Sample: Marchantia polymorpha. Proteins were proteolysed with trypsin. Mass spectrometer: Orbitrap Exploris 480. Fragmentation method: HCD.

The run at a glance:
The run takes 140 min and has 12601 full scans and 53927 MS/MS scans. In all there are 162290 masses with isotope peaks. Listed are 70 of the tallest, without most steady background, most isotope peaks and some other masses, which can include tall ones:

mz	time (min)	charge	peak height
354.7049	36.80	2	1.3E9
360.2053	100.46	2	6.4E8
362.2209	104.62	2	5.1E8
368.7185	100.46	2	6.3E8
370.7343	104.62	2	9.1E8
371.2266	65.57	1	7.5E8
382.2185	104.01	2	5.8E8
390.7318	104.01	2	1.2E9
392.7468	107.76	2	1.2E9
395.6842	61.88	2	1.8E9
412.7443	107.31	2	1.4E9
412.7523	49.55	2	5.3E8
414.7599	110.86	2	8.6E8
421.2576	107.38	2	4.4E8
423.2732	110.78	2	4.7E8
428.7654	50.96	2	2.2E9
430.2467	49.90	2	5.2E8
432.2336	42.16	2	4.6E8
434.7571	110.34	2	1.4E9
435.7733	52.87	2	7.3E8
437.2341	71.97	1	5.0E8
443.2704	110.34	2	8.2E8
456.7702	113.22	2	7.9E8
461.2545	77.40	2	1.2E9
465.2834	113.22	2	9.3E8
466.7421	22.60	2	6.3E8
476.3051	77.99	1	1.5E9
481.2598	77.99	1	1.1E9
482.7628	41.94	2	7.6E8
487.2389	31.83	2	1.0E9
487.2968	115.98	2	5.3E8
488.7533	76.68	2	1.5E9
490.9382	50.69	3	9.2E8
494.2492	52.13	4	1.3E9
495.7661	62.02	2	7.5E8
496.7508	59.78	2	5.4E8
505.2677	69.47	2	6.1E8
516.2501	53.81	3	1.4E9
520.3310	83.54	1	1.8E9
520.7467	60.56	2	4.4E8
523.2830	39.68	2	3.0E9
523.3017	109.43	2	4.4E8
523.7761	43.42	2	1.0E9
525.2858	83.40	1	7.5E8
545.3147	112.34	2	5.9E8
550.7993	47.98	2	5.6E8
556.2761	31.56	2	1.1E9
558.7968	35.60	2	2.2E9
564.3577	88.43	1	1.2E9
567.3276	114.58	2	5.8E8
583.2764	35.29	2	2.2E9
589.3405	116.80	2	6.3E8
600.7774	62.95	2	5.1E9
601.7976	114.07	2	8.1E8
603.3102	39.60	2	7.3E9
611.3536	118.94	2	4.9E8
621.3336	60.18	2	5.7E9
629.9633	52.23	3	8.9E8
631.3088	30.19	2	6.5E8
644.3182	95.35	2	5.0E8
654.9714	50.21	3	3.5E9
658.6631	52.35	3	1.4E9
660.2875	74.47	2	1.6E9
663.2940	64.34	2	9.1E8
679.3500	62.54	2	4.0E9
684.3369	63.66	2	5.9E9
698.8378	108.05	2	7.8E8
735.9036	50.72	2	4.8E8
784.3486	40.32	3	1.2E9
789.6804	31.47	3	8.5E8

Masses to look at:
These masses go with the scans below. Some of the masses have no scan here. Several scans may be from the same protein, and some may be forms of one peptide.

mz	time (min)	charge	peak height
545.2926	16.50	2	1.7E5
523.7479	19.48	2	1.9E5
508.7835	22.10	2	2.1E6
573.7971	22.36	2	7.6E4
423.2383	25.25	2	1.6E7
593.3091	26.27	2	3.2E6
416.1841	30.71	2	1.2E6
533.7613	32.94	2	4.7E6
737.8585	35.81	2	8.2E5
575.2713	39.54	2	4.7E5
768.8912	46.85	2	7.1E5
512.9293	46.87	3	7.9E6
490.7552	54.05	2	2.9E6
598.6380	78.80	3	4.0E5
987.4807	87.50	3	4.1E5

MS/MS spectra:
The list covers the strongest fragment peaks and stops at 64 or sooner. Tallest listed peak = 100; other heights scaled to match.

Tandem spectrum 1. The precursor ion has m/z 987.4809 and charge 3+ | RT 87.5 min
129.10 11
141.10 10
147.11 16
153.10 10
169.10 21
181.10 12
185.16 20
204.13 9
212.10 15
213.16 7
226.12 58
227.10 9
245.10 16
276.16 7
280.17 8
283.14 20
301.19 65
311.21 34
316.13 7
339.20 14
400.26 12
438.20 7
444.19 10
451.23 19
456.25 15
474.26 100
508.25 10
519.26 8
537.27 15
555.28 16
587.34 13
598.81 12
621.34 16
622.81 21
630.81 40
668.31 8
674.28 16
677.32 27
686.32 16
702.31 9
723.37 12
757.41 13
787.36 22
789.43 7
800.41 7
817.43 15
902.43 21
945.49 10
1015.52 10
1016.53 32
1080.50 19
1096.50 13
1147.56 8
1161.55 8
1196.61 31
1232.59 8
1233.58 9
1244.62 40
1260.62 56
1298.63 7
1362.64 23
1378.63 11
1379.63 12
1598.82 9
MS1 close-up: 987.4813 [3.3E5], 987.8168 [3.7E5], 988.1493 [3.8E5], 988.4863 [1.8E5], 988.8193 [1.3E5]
Proposed sequence: EGAPTVMPEPAPGGAPAGIPM[Oxidation]AQTEIPTEK - 0.85
Protein: Uncharacterized protein (AXG93_531s1140, A0A176VQR3)
Explained peaks:
129.10 11 y1-H2O
141.10 10 none
147.11 16 y1
153.10 10 none
169.10 21 none
181.10 12 none
185.16 20 none
204.13 9 none
212.10 15 internal PGG
213.16 7 none
226.12 58 internal GAP
227.10 9 none
245.10 16 none
276.16 7 y2
280.17 8 none
283.14 20 internal APGG
301.19 65 none
311.21 34 none
316.13 7 internal PM[Oxidation]A
339.20 14 internal PAGI
400.26 12 none
438.20 7 b5-H2O
444.19 10 internal PM[Oxidation]AQ
451.23 19 internal PAPGGA
456.25 15 y4-H2O
474.26 100 y4
508.25 10 none
519.26 8 none
537.27 15 b6-H2O
555.28 16 b6
587.34 13 y5
598.81 12 y11-CH4SO++
621.34 16 none
622.81 21 none
630.81 40 y11++
668.31 8 b7-H2O
674.28 16 internal PM[Oxidation]AQTE
677.32 27 none
686.32 16 b7
702.31 9 none
723.37 12 none
757.41 13 none
787.36 22 none
789.43 7 none
800.41 7 y7-NH3
817.43 15 y7
902.43 21 none
945.49 10 y8
1015.52 10 none
1016.53 32 y9
1080.50 19 b11
1096.50 13 none
1147.56 8 none
1161.55 8 none
1196.61 31 y11-CH4SO
1232.59 8 none
1233.58 9 none
1244.62 40 y25-NH3++
1260.62 56 y11
1298.63 7 none
1362.64 23 b15
1378.63 11 none
1379.63 12 none
1598.82 9 y15

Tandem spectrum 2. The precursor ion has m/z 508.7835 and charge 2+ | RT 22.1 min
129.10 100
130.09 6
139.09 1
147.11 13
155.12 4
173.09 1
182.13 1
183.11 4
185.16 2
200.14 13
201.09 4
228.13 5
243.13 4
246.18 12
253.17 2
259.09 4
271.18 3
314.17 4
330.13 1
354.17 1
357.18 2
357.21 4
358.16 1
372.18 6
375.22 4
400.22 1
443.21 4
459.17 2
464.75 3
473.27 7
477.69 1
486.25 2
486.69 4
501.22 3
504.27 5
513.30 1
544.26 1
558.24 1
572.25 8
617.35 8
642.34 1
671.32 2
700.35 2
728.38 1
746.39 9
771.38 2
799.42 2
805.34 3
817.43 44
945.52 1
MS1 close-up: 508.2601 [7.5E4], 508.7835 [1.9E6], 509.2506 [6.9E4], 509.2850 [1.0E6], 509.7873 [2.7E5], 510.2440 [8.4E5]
Proposed sequence: AKAEIEEVK - 0.99
Protein: Uncharacterized protein (AXG93_531s1140, A0A176VQR3)
Explained peaks:
129.10 100 y1-H2O
130.09 6 y1-NH3
139.09 1 none
147.11 13 y1
155.12 4 none
173.09 1 internal AE-CO
182.13 1 b2-H2O
183.11 4 b2-NH3
185.16 2 none
200.14 13 b2
201.09 4 internal AE
228.13 5 none
243.13 4 internal EI
246.18 12 y2
253.17 2 b3-H2O
259.09 4 internal EE
271.18 3 b3
314.17 4 internal AEI
330.13 1 none
354.17 1 internal EIE-H2O
357.18 2 none
357.21 4 y3-H2O
358.16 1 internal EEV
372.18 6 internal EIE
375.22 4 y3
400.22 1 b4
443.21 4 internal AEIE
459.17 2 none
464.75 3 y8-NH3++
473.27 7 y8++
477.69 1 none
486.25 2 y4-H2O
486.69 4 none
501.22 3 internal EIEE
504.27 5 y4
513.30 1 b5
544.26 1 none
558.24 1 none
572.25 8 none
617.35 8 y5
642.34 1 b6
671.32 2 none
700.35 2 none
728.38 1 y6-H2O
746.39 9 y6
771.38 2 b7
799.42 2 y7-H2O
805.34 3 none
817.43 44 y7
945.52 1 y8

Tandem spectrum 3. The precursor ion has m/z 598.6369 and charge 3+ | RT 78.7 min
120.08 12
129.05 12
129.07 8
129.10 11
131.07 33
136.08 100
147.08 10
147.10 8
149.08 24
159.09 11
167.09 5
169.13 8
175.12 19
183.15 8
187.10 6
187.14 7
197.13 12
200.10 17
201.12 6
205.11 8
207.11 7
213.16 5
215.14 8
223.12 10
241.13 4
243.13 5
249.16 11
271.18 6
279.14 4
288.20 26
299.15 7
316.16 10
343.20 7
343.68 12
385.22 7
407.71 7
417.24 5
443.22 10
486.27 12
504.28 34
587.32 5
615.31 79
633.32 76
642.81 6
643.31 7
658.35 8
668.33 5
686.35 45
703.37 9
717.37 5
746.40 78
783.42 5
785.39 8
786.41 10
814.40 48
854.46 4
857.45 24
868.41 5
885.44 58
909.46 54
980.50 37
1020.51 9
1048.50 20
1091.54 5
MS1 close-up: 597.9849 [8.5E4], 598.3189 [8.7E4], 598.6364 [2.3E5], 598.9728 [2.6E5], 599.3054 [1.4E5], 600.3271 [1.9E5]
Proposed sequence: RVETEAQAYLESEIR - 0.99
Protein: Uncharacterized protein (AXG93_531s1140, A0A176VQR3)
Explained peaks:
120.08 12 b2-NH3++
129.05 12 none
129.07 8 none
129.10 11 none
131.07 33 none
136.08 100 Imm-Y
147.08 10 none
147.10 8 none
149.08 24 none
159.09 11 none
167.09 5 none
169.13 8 none
175.12 19 y1
183.15 8 none
187.10 6 none
187.14 7 none
197.13 12 none
200.10 17 internal AQ
201.12 6 none
205.11 8 none
207.11 7 none
213.16 5 none
215.14 8 internal LE-CO
223.12 10 none
241.13 4 none
243.13 5 internal LE
249.16 11 none
271.18 6 y2-NH3
279.14 4 none
288.20 26 y2
299.15 7 b5-H2O++
316.16 10 none
343.20 7 none
343.68 12 b6++
385.22 7 b3
407.71 7 b7++
417.24 5 y3
443.22 10 b8++
486.27 12 b4
504.28 34 y4
587.32 5 a5
615.31 79 b5
633.32 76 y5
642.81 6 none
643.31 7 none
658.35 8 a6
668.33 5 b6-H2O
686.35 45 b6
703.37 9 none
717.37 5 none
746.40 78 y6
783.42 5 none
785.39 8 none
786.41 10 a7
814.40 48 b7
854.46 4 none
857.45 24 a8
868.41 5 b8-NH3
885.44 58 b8
909.46 54 y7
980.50 37 y8
1020.51 9 a9
1048.50 20 b9
1091.54 5 y9-NH3

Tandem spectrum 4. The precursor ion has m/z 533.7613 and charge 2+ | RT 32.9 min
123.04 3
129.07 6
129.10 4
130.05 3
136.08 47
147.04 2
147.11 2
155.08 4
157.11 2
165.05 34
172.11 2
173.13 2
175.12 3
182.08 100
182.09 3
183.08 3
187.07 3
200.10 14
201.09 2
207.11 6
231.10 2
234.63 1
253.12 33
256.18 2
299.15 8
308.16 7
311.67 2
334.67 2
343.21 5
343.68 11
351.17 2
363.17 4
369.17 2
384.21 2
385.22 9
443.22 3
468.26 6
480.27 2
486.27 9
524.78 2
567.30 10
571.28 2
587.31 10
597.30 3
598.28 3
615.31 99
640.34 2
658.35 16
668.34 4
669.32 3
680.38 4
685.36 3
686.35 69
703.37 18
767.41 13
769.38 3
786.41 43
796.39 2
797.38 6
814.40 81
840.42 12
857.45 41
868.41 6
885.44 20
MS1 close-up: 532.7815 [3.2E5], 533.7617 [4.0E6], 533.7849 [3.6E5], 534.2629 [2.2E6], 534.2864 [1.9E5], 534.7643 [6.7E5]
Relative to scan 3, the neutral mass is about 727.38 Da lighter. The peaks in common include scan 3's b3, b4, b5, b6, b6++, b7, b8 and b8++. Shifted by that mass: scan 3's y7 to 182.08 (y1 here), y8 to 253.12 (y2 here).
Proposed sequence: RVETEAQAY - 0.99
Protein: Uncharacterized protein (AXG93_531s1140, A0A176VQR3)
Explained peaks:
123.04 3 none
129.07 6 none
129.10 4 none
130.05 3 none
136.08 47 Imm-Y
147.04 2 none
147.11 2 none
155.08 4 none
157.11 2 none
165.05 34 none
172.11 2 internal AQ-CO
173.13 2 none
175.12 3 none
182.08 100 y1
182.09 3 none
183.08 3 internal EA-H2O
187.07 3 none
200.10 14 internal AQ
201.09 2 internal EA
207.11 6 none
231.10 2 internal ET
234.63 1 b4-H2O++
253.12 33 y2
256.18 2 b2
299.15 8 b5-H2O++
308.16 7 b5++
311.67 2 none
334.67 2 b6-H2O++
343.21 5 none
343.68 11 b6++
351.17 2 none
363.17 4 y3-H2O
369.17 2 none
384.21 2 none
385.22 9 b3
443.22 3 b8++
468.26 6 b4-H2O
480.27 2 none
486.27 9 b4
524.78 2 none
567.30 10 none
571.28 2 none
587.31 10 a5
597.30 3 b5-H2O
598.28 3 b5-NH3
615.31 99 b5
640.34 2 none
658.35 16 a6
668.34 4 b6-H2O
669.32 3 b6-NH3
680.38 4 none
685.36 3 none
686.35 69 b6
703.37 18 none
767.41 13 none
769.38 3 none
786.41 43 a7
796.39 2 b7-H2O
797.38 6 b7-NH3
814.40 81 b7
840.42 12 none
857.45 41 a8
868.41 6 b8-NH3
885.44 20 b8

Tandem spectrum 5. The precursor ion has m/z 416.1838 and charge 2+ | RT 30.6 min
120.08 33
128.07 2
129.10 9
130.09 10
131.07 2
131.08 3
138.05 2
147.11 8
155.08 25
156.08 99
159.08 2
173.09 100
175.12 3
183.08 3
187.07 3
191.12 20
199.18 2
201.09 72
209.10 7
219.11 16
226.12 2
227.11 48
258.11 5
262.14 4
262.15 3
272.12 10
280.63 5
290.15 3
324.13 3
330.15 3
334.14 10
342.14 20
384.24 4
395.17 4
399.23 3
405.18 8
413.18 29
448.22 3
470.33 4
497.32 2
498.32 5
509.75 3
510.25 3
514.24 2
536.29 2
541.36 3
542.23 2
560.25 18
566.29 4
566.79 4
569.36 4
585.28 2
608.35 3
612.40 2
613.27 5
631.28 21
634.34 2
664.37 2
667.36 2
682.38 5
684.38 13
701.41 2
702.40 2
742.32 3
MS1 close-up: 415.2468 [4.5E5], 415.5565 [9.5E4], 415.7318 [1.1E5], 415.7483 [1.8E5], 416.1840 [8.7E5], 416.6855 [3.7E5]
Proposed sequence: AEAFADAH - 0.99
Protein: Uncharacterized protein (AXG93_531s1140, A0A176VQR3)
Explained peaks:
120.08 33 Imm-F
128.07 2 none
129.10 9 none
130.09 10 none
131.07 2 none
131.08 3 none
138.05 2 none
147.11 8 none
155.08 25 none
156.08 99 y1
159.08 2 internal AD-CO
173.09 100 a2
175.12 3 none
183.08 3 b2-H2O
187.07 3 internal AD
191.12 20 internal AF-CO
199.18 2 none
201.09 72 b2
209.10 7 y2-H2O
219.11 16 internal AF
226.12 2 none
227.11 48 y2
258.11 5 internal ADA
262.14 4 none
262.15 3 none
272.12 10 b3
280.63 5 y5++
290.15 3 internal AFA
324.13 3 y3-H2O
330.15 3 none
334.14 10 internal FAD
342.14 20 y3
384.24 4 none
395.17 4 y4-H2O
399.23 3 none
405.18 8 internal AFAD
413.18 29 y4
448.22 3 none
470.33 4 none
497.32 2 none
498.32 5 none
509.75 3 none
510.25 3 none
514.24 2 none
536.29 2 none
541.36 3 none
542.23 2 y5-H2O
560.25 18 y5
566.29 4 none
566.79 4 none
569.36 4 none
585.28 2 none
608.35 3 none
612.40 2 none
613.27 5 y6-H2O
631.28 21 y6
634.34 2 none
664.37 2 none
667.36 2 none
682.38 5 none
684.38 13 none
701.41 2 none
702.40 2 none
742.32 3 y7-H2O

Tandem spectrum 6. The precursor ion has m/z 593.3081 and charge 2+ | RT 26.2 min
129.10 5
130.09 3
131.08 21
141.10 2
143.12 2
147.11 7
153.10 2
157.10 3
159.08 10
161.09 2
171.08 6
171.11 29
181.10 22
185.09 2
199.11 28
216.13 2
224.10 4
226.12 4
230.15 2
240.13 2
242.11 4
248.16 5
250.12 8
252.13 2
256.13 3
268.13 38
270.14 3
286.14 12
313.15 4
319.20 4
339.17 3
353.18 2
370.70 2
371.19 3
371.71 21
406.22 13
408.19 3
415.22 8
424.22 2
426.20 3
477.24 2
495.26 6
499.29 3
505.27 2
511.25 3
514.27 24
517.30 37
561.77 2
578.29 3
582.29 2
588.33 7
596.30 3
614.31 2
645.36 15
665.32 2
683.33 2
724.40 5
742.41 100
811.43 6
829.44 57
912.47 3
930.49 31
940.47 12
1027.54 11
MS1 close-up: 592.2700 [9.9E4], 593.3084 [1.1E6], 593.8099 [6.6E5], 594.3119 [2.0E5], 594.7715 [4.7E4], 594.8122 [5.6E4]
Proposed sequence: SAPTSPGAPTATK - 0.99
Protein: Uncharacterized protein (AXG93_531s1140, A0A176VQR3)
Explained peaks:
129.10 5 y1-H2O
130.09 3 y1-NH3
131.08 21 a2
141.10 2 none
143.12 2 none
147.11 7 y1
153.10 2 none
157.10 3 internal SP-CO
159.08 10 b2
161.09 2 none
171.08 6 none
171.11 29 internal PT-CO
181.10 22 internal PT-H2O
185.09 2 internal SP
199.11 28 internal PT
216.13 2 none
224.10 4 internal SPG-H2O
226.12 4 internal PGA
230.15 2 y2-H2O
240.13 2 none
242.11 4 internal SPG
248.16 5 y2
250.12 8 none
252.13 2 internal APT-H2O
256.13 3 b3
268.13 38 internal PTS-H2O
270.14 3 internal APT
286.14 12 internal PTS
313.15 4 internal SPGA
319.20 4 y3
339.17 3 b4-H2O
353.18 2 none
370.70 2 none
371.19 3 internal PTAT
371.71 21 y8++
406.22 13 y9-H2O++
408.19 3 none
415.22 8 y9++
424.22 2 internal PGAPT
426.20 3 b5-H2O
477.24 2 none
495.26 6 internal PGAPTA
499.29 3 y5-H2O
505.27 2 y11-H2O++
511.25 3 internal PTSPGA
514.27 24 y11++
517.30 37 y5
561.77 2 none
578.29 3 none
582.29 2 none
588.33 7 y6
596.30 3 none
614.31 2 none
645.36 15 y7
665.32 2 none
683.33 2 none
724.40 5 y8-H2O
742.41 100 y8
811.43 6 y9-H2O
829.44 57 y9
912.47 3 y10-H2O
930.49 31 y10
940.47 12 none
1027.54 11 y11

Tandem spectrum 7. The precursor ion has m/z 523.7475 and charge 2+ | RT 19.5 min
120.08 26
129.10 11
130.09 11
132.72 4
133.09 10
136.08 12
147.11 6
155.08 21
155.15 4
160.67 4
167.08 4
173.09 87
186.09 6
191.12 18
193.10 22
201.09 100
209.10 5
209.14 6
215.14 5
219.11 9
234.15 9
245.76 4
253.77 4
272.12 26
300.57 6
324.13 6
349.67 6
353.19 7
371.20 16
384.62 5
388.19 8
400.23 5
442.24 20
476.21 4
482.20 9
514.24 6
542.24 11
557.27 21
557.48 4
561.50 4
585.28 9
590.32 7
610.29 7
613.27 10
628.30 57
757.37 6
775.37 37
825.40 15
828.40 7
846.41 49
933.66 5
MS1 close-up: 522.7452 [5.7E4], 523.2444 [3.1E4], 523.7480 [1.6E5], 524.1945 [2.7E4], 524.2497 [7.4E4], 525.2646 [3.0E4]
Compared with scan 5, this peptide measures about 215.13 Da heavier. Shared peaks include scan 5's b2 and b3. Shifted by that mass: that scan's y1 to 371.20 (y3 here), y2 to 442.24 (y4 here), y3 to 557.27 (y5 here), y4 to 628.30 (y6 here), y5 to 775.37 (y7 here).
Proposed sequence: AEAFADAHSK - 0.99
Protein: Uncharacterized protein (AXG93_531s1140, A0A176VQR3)
Explained peaks:
120.08 26 Imm-F
129.10 11 y1-H2O
130.09 11 y1-NH3
132.72 4 none
133.09 10 none
136.08 12 none
147.11 6 y1
155.08 21 none
155.15 4 none
160.67 4 none
167.08 4 none
173.09 87 a2
186.09 6 none
191.12 18 internal AF-CO
193.10 22 none
201.09 100 b2
209.10 5 internal AH
209.14 6 none
215.14 5 none
219.11 9 internal AF
234.15 9 y2
245.76 4 none
253.77 4 none
272.12 26 b3
300.57 6 none
324.13 6 internal DAH
349.67 6 none
353.19 7 y3-H2O
371.20 16 y3
384.62 5 none
388.19 8 y7++
400.23 5 none
442.24 20 y4
476.21 4 none
482.20 9 none
514.24 6 none
542.24 11 none
557.27 21 y5
557.48 4 none
561.50 4 none
585.28 9 none
590.32 7 none
610.29 7 y6-H2O
613.27 10 none
628.30 57 y6
757.37 6 y7-H2O
775.37 37 y7
825.40 15 none
828.40 7 y8-H2O
846.41 49 y8
933.66 5 none

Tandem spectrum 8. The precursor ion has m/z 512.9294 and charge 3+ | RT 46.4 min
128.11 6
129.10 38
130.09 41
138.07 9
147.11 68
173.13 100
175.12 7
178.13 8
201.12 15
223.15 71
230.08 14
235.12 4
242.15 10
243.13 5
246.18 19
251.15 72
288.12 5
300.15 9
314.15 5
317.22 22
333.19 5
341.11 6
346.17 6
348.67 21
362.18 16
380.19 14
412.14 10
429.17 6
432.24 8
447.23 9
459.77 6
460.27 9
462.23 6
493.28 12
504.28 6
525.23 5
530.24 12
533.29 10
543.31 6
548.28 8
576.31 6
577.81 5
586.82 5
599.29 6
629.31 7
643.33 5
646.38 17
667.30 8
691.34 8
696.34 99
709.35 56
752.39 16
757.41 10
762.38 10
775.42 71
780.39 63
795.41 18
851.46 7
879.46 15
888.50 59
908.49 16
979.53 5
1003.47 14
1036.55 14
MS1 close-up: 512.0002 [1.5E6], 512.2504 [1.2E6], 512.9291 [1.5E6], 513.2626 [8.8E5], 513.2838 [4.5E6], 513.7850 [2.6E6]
Proposed sequence: TVDNAGALVPHEASR - 0.99
Protein: Uncharacterized protein (AXG93_531s1140, A0A176VQR3)
Explained peaks:
128.11 6 none
129.10 38 none
130.09 41 none
138.07 9 none
147.11 68 none
173.13 100 a2
175.12 7 y1
178.13 8 none
201.12 15 b2
223.15 71 none
230.08 14 none
235.12 4 none
242.15 10 internal GAL
243.13 5 none
246.18 19 none
251.15 72 none
288.12 5 internal EAS
300.15 9 y5++
314.15 5 internal NAGA
317.22 22 none
333.19 5 y3
341.11 6 none
346.17 6 none
348.67 21 y6++
362.18 16 none
380.19 14 none
412.14 10 none
429.17 6 none
432.24 8 none
447.23 9 none
459.77 6 none
460.27 9 none
462.23 6 y4
493.28 12 none
504.28 6 none
525.23 5 none
530.24 12 none
533.29 10 none
543.31 6 none
548.28 8 none
576.31 6 none
577.81 5 none
586.82 5 none
599.29 6 y5
629.31 7 b13-H2O++
643.33 5 none
646.38 17 none
667.30 8 none
691.34 8 none
696.34 99 y6
709.35 56 none
752.39 16 none
757.41 10 none
762.38 10 none
775.42 71 none
780.39 63 none
795.41 18 y7
851.46 7 none
879.46 15 none
888.50 59 none
908.49 16 y8
979.53 5 y9
1003.47 14 none
1036.55 14 y10
Likely interfering peptide: HLELTDAVK [z=2] - 147.11 y1, 246.18 y2, 251.15 b2, 317.22 y3, 380.19 b3, 432.24 y4, 493.28 b4, 533.29 y5, 646.38 y6, 709.35 b6, 775.42 y7, 780.39 b7, 879.46 b8, 888.50 y8

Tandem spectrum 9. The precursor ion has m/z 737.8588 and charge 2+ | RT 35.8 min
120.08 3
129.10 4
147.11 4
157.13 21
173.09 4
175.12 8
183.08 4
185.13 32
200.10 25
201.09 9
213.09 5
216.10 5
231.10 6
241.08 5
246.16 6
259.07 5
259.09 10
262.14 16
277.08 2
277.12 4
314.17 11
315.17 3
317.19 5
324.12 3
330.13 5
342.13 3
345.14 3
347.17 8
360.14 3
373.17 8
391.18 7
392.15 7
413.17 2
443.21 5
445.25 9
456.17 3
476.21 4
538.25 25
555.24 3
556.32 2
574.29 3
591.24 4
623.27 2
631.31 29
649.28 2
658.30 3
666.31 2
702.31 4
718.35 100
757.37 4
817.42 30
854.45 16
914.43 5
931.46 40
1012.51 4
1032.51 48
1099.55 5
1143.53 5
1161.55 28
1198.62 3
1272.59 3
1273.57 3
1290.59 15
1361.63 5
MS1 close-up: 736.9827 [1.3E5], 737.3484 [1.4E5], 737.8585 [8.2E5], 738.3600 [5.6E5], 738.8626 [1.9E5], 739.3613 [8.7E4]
Proposed sequence: LAEETNVSGEQAAR - 0.99
Protein: BSD domain-containing protein (AXG93_4170s1080, A0A176VM29)
Explained peaks:
120.08 3 none
129.10 4 none
147.11 4 none
157.13 21 a2
173.09 4 internal AE-CO
175.12 8 y1
183.08 4 internal AE-H2O
185.13 32 b2
200.10 25 internal QA
201.09 9 internal AE
213.09 5 internal ET-H2O
216.10 5 internal TN
231.10 6 internal ET
241.08 5 internal EE-H2O
246.16 6 y2
259.07 5 none
259.09 10 internal EE
262.14 16 none
277.08 2 none
277.12 4 none
314.17 11 b3
315.17 3 internal TNV
317.19 5 y3
324.12 3 none
330.13 5 internal AEE
342.13 3 internal EET-H2O
345.14 3 internal ETN
347.17 8 none
360.14 3 internal EET
373.17 8 internal VSGE
391.18 7 none
392.15 7 none
413.17 2 none
443.21 5 b4
445.25 9 y4
456.17 3 none
476.21 4 none
538.25 25 none
555.24 3 none
556.32 2 none
574.29 3 y5
591.24 4 none
623.27 2 none
631.31 29 y6
649.28 2 none
658.30 3 b6
666.31 2 none
702.31 4 none
718.35 100 y7
757.37 4 b7
817.42 30 y8
854.45 16 none
914.43 5 y9-NH3
931.46 40 y9
1012.51 4 none
1032.51 48 y10
1099.55 5 none
1143.53 5 y11-H2O
1161.55 28 y11
1198.62 3 none
1272.59 3 y12-H2O
1273.57 3 y12-NH3
1290.59 15 y12
1361.63 5 y13

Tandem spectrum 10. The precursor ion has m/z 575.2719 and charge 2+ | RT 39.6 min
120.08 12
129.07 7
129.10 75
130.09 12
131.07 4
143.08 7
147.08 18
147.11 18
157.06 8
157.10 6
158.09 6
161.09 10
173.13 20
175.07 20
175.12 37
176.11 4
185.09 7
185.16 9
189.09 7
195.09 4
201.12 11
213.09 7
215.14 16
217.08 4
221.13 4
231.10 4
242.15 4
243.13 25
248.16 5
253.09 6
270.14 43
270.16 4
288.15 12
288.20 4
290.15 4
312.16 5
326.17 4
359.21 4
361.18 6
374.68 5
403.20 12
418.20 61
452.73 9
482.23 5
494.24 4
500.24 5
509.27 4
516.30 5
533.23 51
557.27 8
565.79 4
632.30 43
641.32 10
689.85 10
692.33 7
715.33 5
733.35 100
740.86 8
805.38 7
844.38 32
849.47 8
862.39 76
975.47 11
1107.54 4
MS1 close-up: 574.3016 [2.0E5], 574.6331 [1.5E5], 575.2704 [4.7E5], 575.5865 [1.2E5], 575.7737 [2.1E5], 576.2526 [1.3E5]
Proposed sequence: SSLETVDGADR - 0.99
Protein: Midasin (Mp_1g16360, A0AAF6AQT0)
Explained peaks:
120.08 12 none
129.07 7 internal GA
129.10 75 none
130.09 12 none
131.07 4 none
143.08 7 none
147.08 18 a2
147.11 18 none
157.06 8 b2-H2O
157.10 6 none
158.09 6 y1-NH3
161.09 10 none
173.13 20 internal SL-CO
175.07 20 b2
175.12 37 y1
176.11 4 none
185.09 7 none
185.16 9 none
189.09 7 none
195.09 4 none
201.12 11 internal SL
213.09 7 internal ET-H2O
215.14 16 internal LE-CO
217.08 4 none
221.13 4 none
231.10 4 internal ET
242.15 4 none
243.13 25 internal LE
248.16 5 none
253.09 6 none
270.14 43 b3-H2O
270.16 4 none
288.15 12 b3
288.20 4 none
290.15 4 y2
312.16 5 none
326.17 4 none
359.21 4 none
361.18 6 y3
374.68 5 none
403.20 12 none
418.20 61 y4
452.73 9 none
482.23 5 none
494.24 4 none
500.24 5 b5-H2O
509.27 4 none
516.30 5 none
533.23 51 y5
557.27 8 none
565.79 4 none
632.30 43 y6
641.32 10 none
689.85 10 none
692.33 7 none
715.33 5 y7-H2O
733.35 100 y7
740.86 8 none
805.38 7 none
844.38 32 y8-H2O
849.47 8 none
862.39 76 y8
975.47 11 y9
1107.54 4 none

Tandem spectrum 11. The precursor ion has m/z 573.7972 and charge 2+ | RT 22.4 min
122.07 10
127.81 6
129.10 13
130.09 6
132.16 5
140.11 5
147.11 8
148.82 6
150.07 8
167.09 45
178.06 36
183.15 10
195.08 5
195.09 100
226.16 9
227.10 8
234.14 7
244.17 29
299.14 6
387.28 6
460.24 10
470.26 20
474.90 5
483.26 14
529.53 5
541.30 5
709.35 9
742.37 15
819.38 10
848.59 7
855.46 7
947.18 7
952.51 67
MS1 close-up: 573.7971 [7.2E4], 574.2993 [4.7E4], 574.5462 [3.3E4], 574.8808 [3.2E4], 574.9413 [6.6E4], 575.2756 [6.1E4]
Proposed sequence: GHPLSNAPEPK - 0.99
Protein: Ribosome biogenesis protein BOP1 homolog (AXG93_1658s1000, A0A176WMT8)
Explained peaks:
122.07 10 none
127.81 6 none
129.10 13 y1-H2O
130.09 6 y1-NH3
132.16 5 none
140.11 5 none
147.11 8 y1
148.82 6 none
150.07 8 none
167.09 45 a2
178.06 36 none
183.15 10 none
195.08 5 none
195.09 100 b2
226.16 9 y2-H2O
227.10 8 internal PE
234.14 7 none
244.17 29 y2
299.14 6 none
387.28 6 none
460.24 10 none
470.26 20 y4
474.90 5 none
483.26 14 internal PLSNA
529.53 5 none
541.30 5 y5
709.35 9 none
742.37 15 y7
819.38 10 none
848.59 7 none
855.46 7 y8
947.18 7 none
952.51 67 y9

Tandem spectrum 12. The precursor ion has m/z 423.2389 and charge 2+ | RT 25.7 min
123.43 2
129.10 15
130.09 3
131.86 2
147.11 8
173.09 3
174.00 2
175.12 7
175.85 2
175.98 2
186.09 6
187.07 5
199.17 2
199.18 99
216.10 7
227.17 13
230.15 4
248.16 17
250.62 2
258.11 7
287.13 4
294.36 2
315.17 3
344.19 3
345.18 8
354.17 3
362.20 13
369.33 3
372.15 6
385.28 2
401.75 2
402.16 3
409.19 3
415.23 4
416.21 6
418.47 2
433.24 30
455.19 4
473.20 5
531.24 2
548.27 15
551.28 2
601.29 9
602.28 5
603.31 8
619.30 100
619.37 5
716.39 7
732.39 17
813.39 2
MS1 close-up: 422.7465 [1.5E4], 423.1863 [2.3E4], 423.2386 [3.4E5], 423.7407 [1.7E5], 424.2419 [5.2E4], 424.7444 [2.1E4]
Proposed sequence: LIADANTK - 0.99
Protein: Uncharacterized protein (AXG93_531s1140, A0A176VQR3)
Explained peaks:
123.43 2 none
129.10 15 y1-H2O
130.09 3 y1-NH3
131.86 2 none
147.11 8 y1
173.09 3 none
174.00 2 none
175.12 7 none
175.85 2 none
175.98 2 none
186.09 6 internal AN
187.07 5 internal AD
199.17 2 none
199.18 99 a2
216.10 7 internal NT
227.17 13 b2
230.15 4 y2-H2O
248.16 17 y2
250.62 2 none
258.11 7 internal ADA
287.13 4 internal ANT
294.36 2 none
315.17 3 none
344.19 3 y3-H2O
345.18 8 y3-NH3
354.17 3 none
362.20 13 y3
369.33 3 none
372.15 6 internal ADAN
385.28 2 none
401.75 2 none
402.16 3 internal DANT
409.19 3 none
415.23 4 y4-H2O
416.21 6 y4-NH3
418.47 2 none
433.24 30 y4
455.19 4 none
473.20 5 none
531.24 2 y5-NH3
548.27 15 y5
551.28 2 none
601.29 9 y6-H2O
602.28 5 y6-NH3
603.31 8 none
619.30 100 y6
619.37 5 none
716.39 7 none
732.39 17 y7
813.39 2 none

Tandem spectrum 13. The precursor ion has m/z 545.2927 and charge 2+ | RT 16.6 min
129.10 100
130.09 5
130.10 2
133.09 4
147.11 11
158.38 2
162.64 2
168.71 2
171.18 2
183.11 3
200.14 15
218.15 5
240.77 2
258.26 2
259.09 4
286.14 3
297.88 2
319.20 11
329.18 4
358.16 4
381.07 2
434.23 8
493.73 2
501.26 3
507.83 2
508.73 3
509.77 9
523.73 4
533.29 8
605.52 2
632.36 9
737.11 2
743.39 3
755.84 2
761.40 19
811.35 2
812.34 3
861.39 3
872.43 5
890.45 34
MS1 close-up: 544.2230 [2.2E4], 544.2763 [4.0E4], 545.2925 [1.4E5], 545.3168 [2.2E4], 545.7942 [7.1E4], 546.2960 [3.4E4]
Proposed sequence: AKEEVVDTAK - 0.99
Protein: Uncharacterized protein (AXG93_4875s1380, A0A176WMN7)
Explained peaks:
129.10 100 y1-H2O
130.09 5 y1-NH3
130.10 2 none
133.09 4 none
147.11 11 y1
158.38 2 none
162.64 2 none
168.71 2 none
171.18 2 none
183.11 3 b2-NH3
200.14 15 b2
218.15 5 y2
240.77 2 none
258.26 2 none
259.09 4 internal EE
286.14 3 none
297.88 2 none
319.20 11 y3
329.18 4 b3
358.16 4 internal EEV
381.07 2 none
434.23 8 y4
493.73 2 none
501.26 3 y9-NH3++
507.83 2 none
508.73 3 none
509.77 9 y9++
523.73 4 none
533.29 8 y5
605.52 2 none
632.36 9 y6
737.11 2 none
743.39 3 y7-H2O
755.84 2 none
761.40 19 y7
811.35 2 none
812.34 3 none
861.39 3 none
872.43 5 b8
890.45 34 y8

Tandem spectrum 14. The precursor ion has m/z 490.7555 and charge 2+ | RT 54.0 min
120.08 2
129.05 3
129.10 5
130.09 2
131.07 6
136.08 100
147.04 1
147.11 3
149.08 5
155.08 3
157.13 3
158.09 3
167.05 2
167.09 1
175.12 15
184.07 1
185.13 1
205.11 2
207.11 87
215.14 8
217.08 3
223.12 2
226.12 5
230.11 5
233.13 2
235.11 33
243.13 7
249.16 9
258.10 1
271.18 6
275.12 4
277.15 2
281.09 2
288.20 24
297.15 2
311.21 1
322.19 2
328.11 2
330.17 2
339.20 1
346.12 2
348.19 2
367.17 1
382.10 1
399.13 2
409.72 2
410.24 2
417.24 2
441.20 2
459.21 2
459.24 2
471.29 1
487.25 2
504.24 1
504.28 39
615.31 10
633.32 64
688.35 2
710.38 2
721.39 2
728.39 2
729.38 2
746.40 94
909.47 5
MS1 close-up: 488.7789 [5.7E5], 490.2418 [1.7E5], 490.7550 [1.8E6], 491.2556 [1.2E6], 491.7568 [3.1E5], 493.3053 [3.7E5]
Relative to scan 3, this peptide measures about 813.39 Da lighter. The peaks in common include scan 3's y1, y2, y3, y4, y5, y6 and y7. Moved by the same mass: scan 3's b9 to 235.11 (b2 here).
Proposed sequence: AYLESEIR - 0.99
Protein: Uncharacterized protein (AXG93_531s1140, A0A176VQR3)
Explained peaks:
120.08 2 none
129.05 3 none
129.10 5 none
130.09 2 none
131.07 6 none
136.08 100 Imm-Y
147.04 1 none
147.11 3 none
149.08 5 none
155.08 3 none
157.13 3 none
158.09 3 y1-NH3
167.05 2 none
167.09 1 none
175.12 15 y1
184.07 1 none
185.13 1 none
205.11 2 none
207.11 87 a2
215.14 8 internal LE-CO
217.08 3 internal ES
223.12 2 none
226.12 5 none
230.11 5 none
233.13 2 none
235.11 33 b2
243.13 7 internal LE
249.16 9 internal YL-CO
258.10 1 none
271.18 6 y2-NH3
275.12 4 none
277.15 2 internal YL
281.09 2 none
288.20 24 y2
297.15 2 none
311.21 1 none
322.19 2 none
328.11 2 internal ESE-H2O
330.17 2 internal LES
339.20 1 none
346.12 2 internal ESE
348.19 2 b3
367.17 1 none
382.10 1 none
399.13 2 none
409.72 2 none
410.24 2 none
417.24 2 y3
441.20 2 none
459.21 2 internal LESE
459.24 2 none
471.29 1 none
487.25 2 y4-NH3
504.24 1 none
504.28 39 y4
615.31 10 y5-H2O
633.32 64 y5
688.35 2 none
710.38 2 none
721.39 2 none
728.39 2 y6-H2O
729.38 2 y6-NH3
746.40 94 y6
909.47 5 y7

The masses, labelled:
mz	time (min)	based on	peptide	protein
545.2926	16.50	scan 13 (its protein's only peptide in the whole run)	AKEEVVDTAK	Uncharacterized protein (A0A176WMN7) (rests on one peptide)
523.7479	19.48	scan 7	AEAFADAHSK	Uncharacterized protein (A0A176VQR3)
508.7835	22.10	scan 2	AKAEIEEVK	Uncharacterized protein (A0A176VQR3)
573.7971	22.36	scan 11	GHPLSNAPEPK	Ribosome biogenesis protein BOP1 homolog (A0A176WMT8)
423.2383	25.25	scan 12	LIADANTK	Uncharacterized protein (A0A176VQR3)
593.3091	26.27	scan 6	SAPTSPGAPTATK	Uncharacterized protein (A0A176VQR3)
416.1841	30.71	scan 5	AEAFADAH	Uncharacterized protein (A0A176VQR3)
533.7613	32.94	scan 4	RVETEAQAY	Uncharacterized protein (A0A176VQR3)
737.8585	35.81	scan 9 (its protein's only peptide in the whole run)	LAEETNVSGEQAAR	BSD domain-containing protein (A0A176VM29) (rests on one peptide)
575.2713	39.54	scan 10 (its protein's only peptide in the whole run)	SSLETVDGADR	Midasin (A0AAF6AQT0) (rests on one peptide)
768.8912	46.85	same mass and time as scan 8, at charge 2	TVDNAGALVPHEASR	Uncharacterized protein (A0A176VQR3)
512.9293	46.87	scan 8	TVDNAGALVPHEASR	Uncharacterized protein (A0A176VQR3)
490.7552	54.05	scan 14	AYLESEIR	Uncharacterized protein (A0A176VQR3)
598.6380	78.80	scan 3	RVETEAQAYLESEIR	Uncharacterized protein (A0A176VQR3)
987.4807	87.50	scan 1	EGAPTVMPEPAPGGAPAGIPM[Oxidation]AQTEIPTEK	Uncharacterized protein (A0A176VQR3)

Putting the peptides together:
- Scans 1, 2, 3, 4, 5, 6, 7, 8, 12 and 14: 10 peptides of Uncharacterized protein (AXG93_531s1140, A0A176VQR3). These scans cover residues 27-84, 100-124, 195-202 and 206-214 of its 254 residues.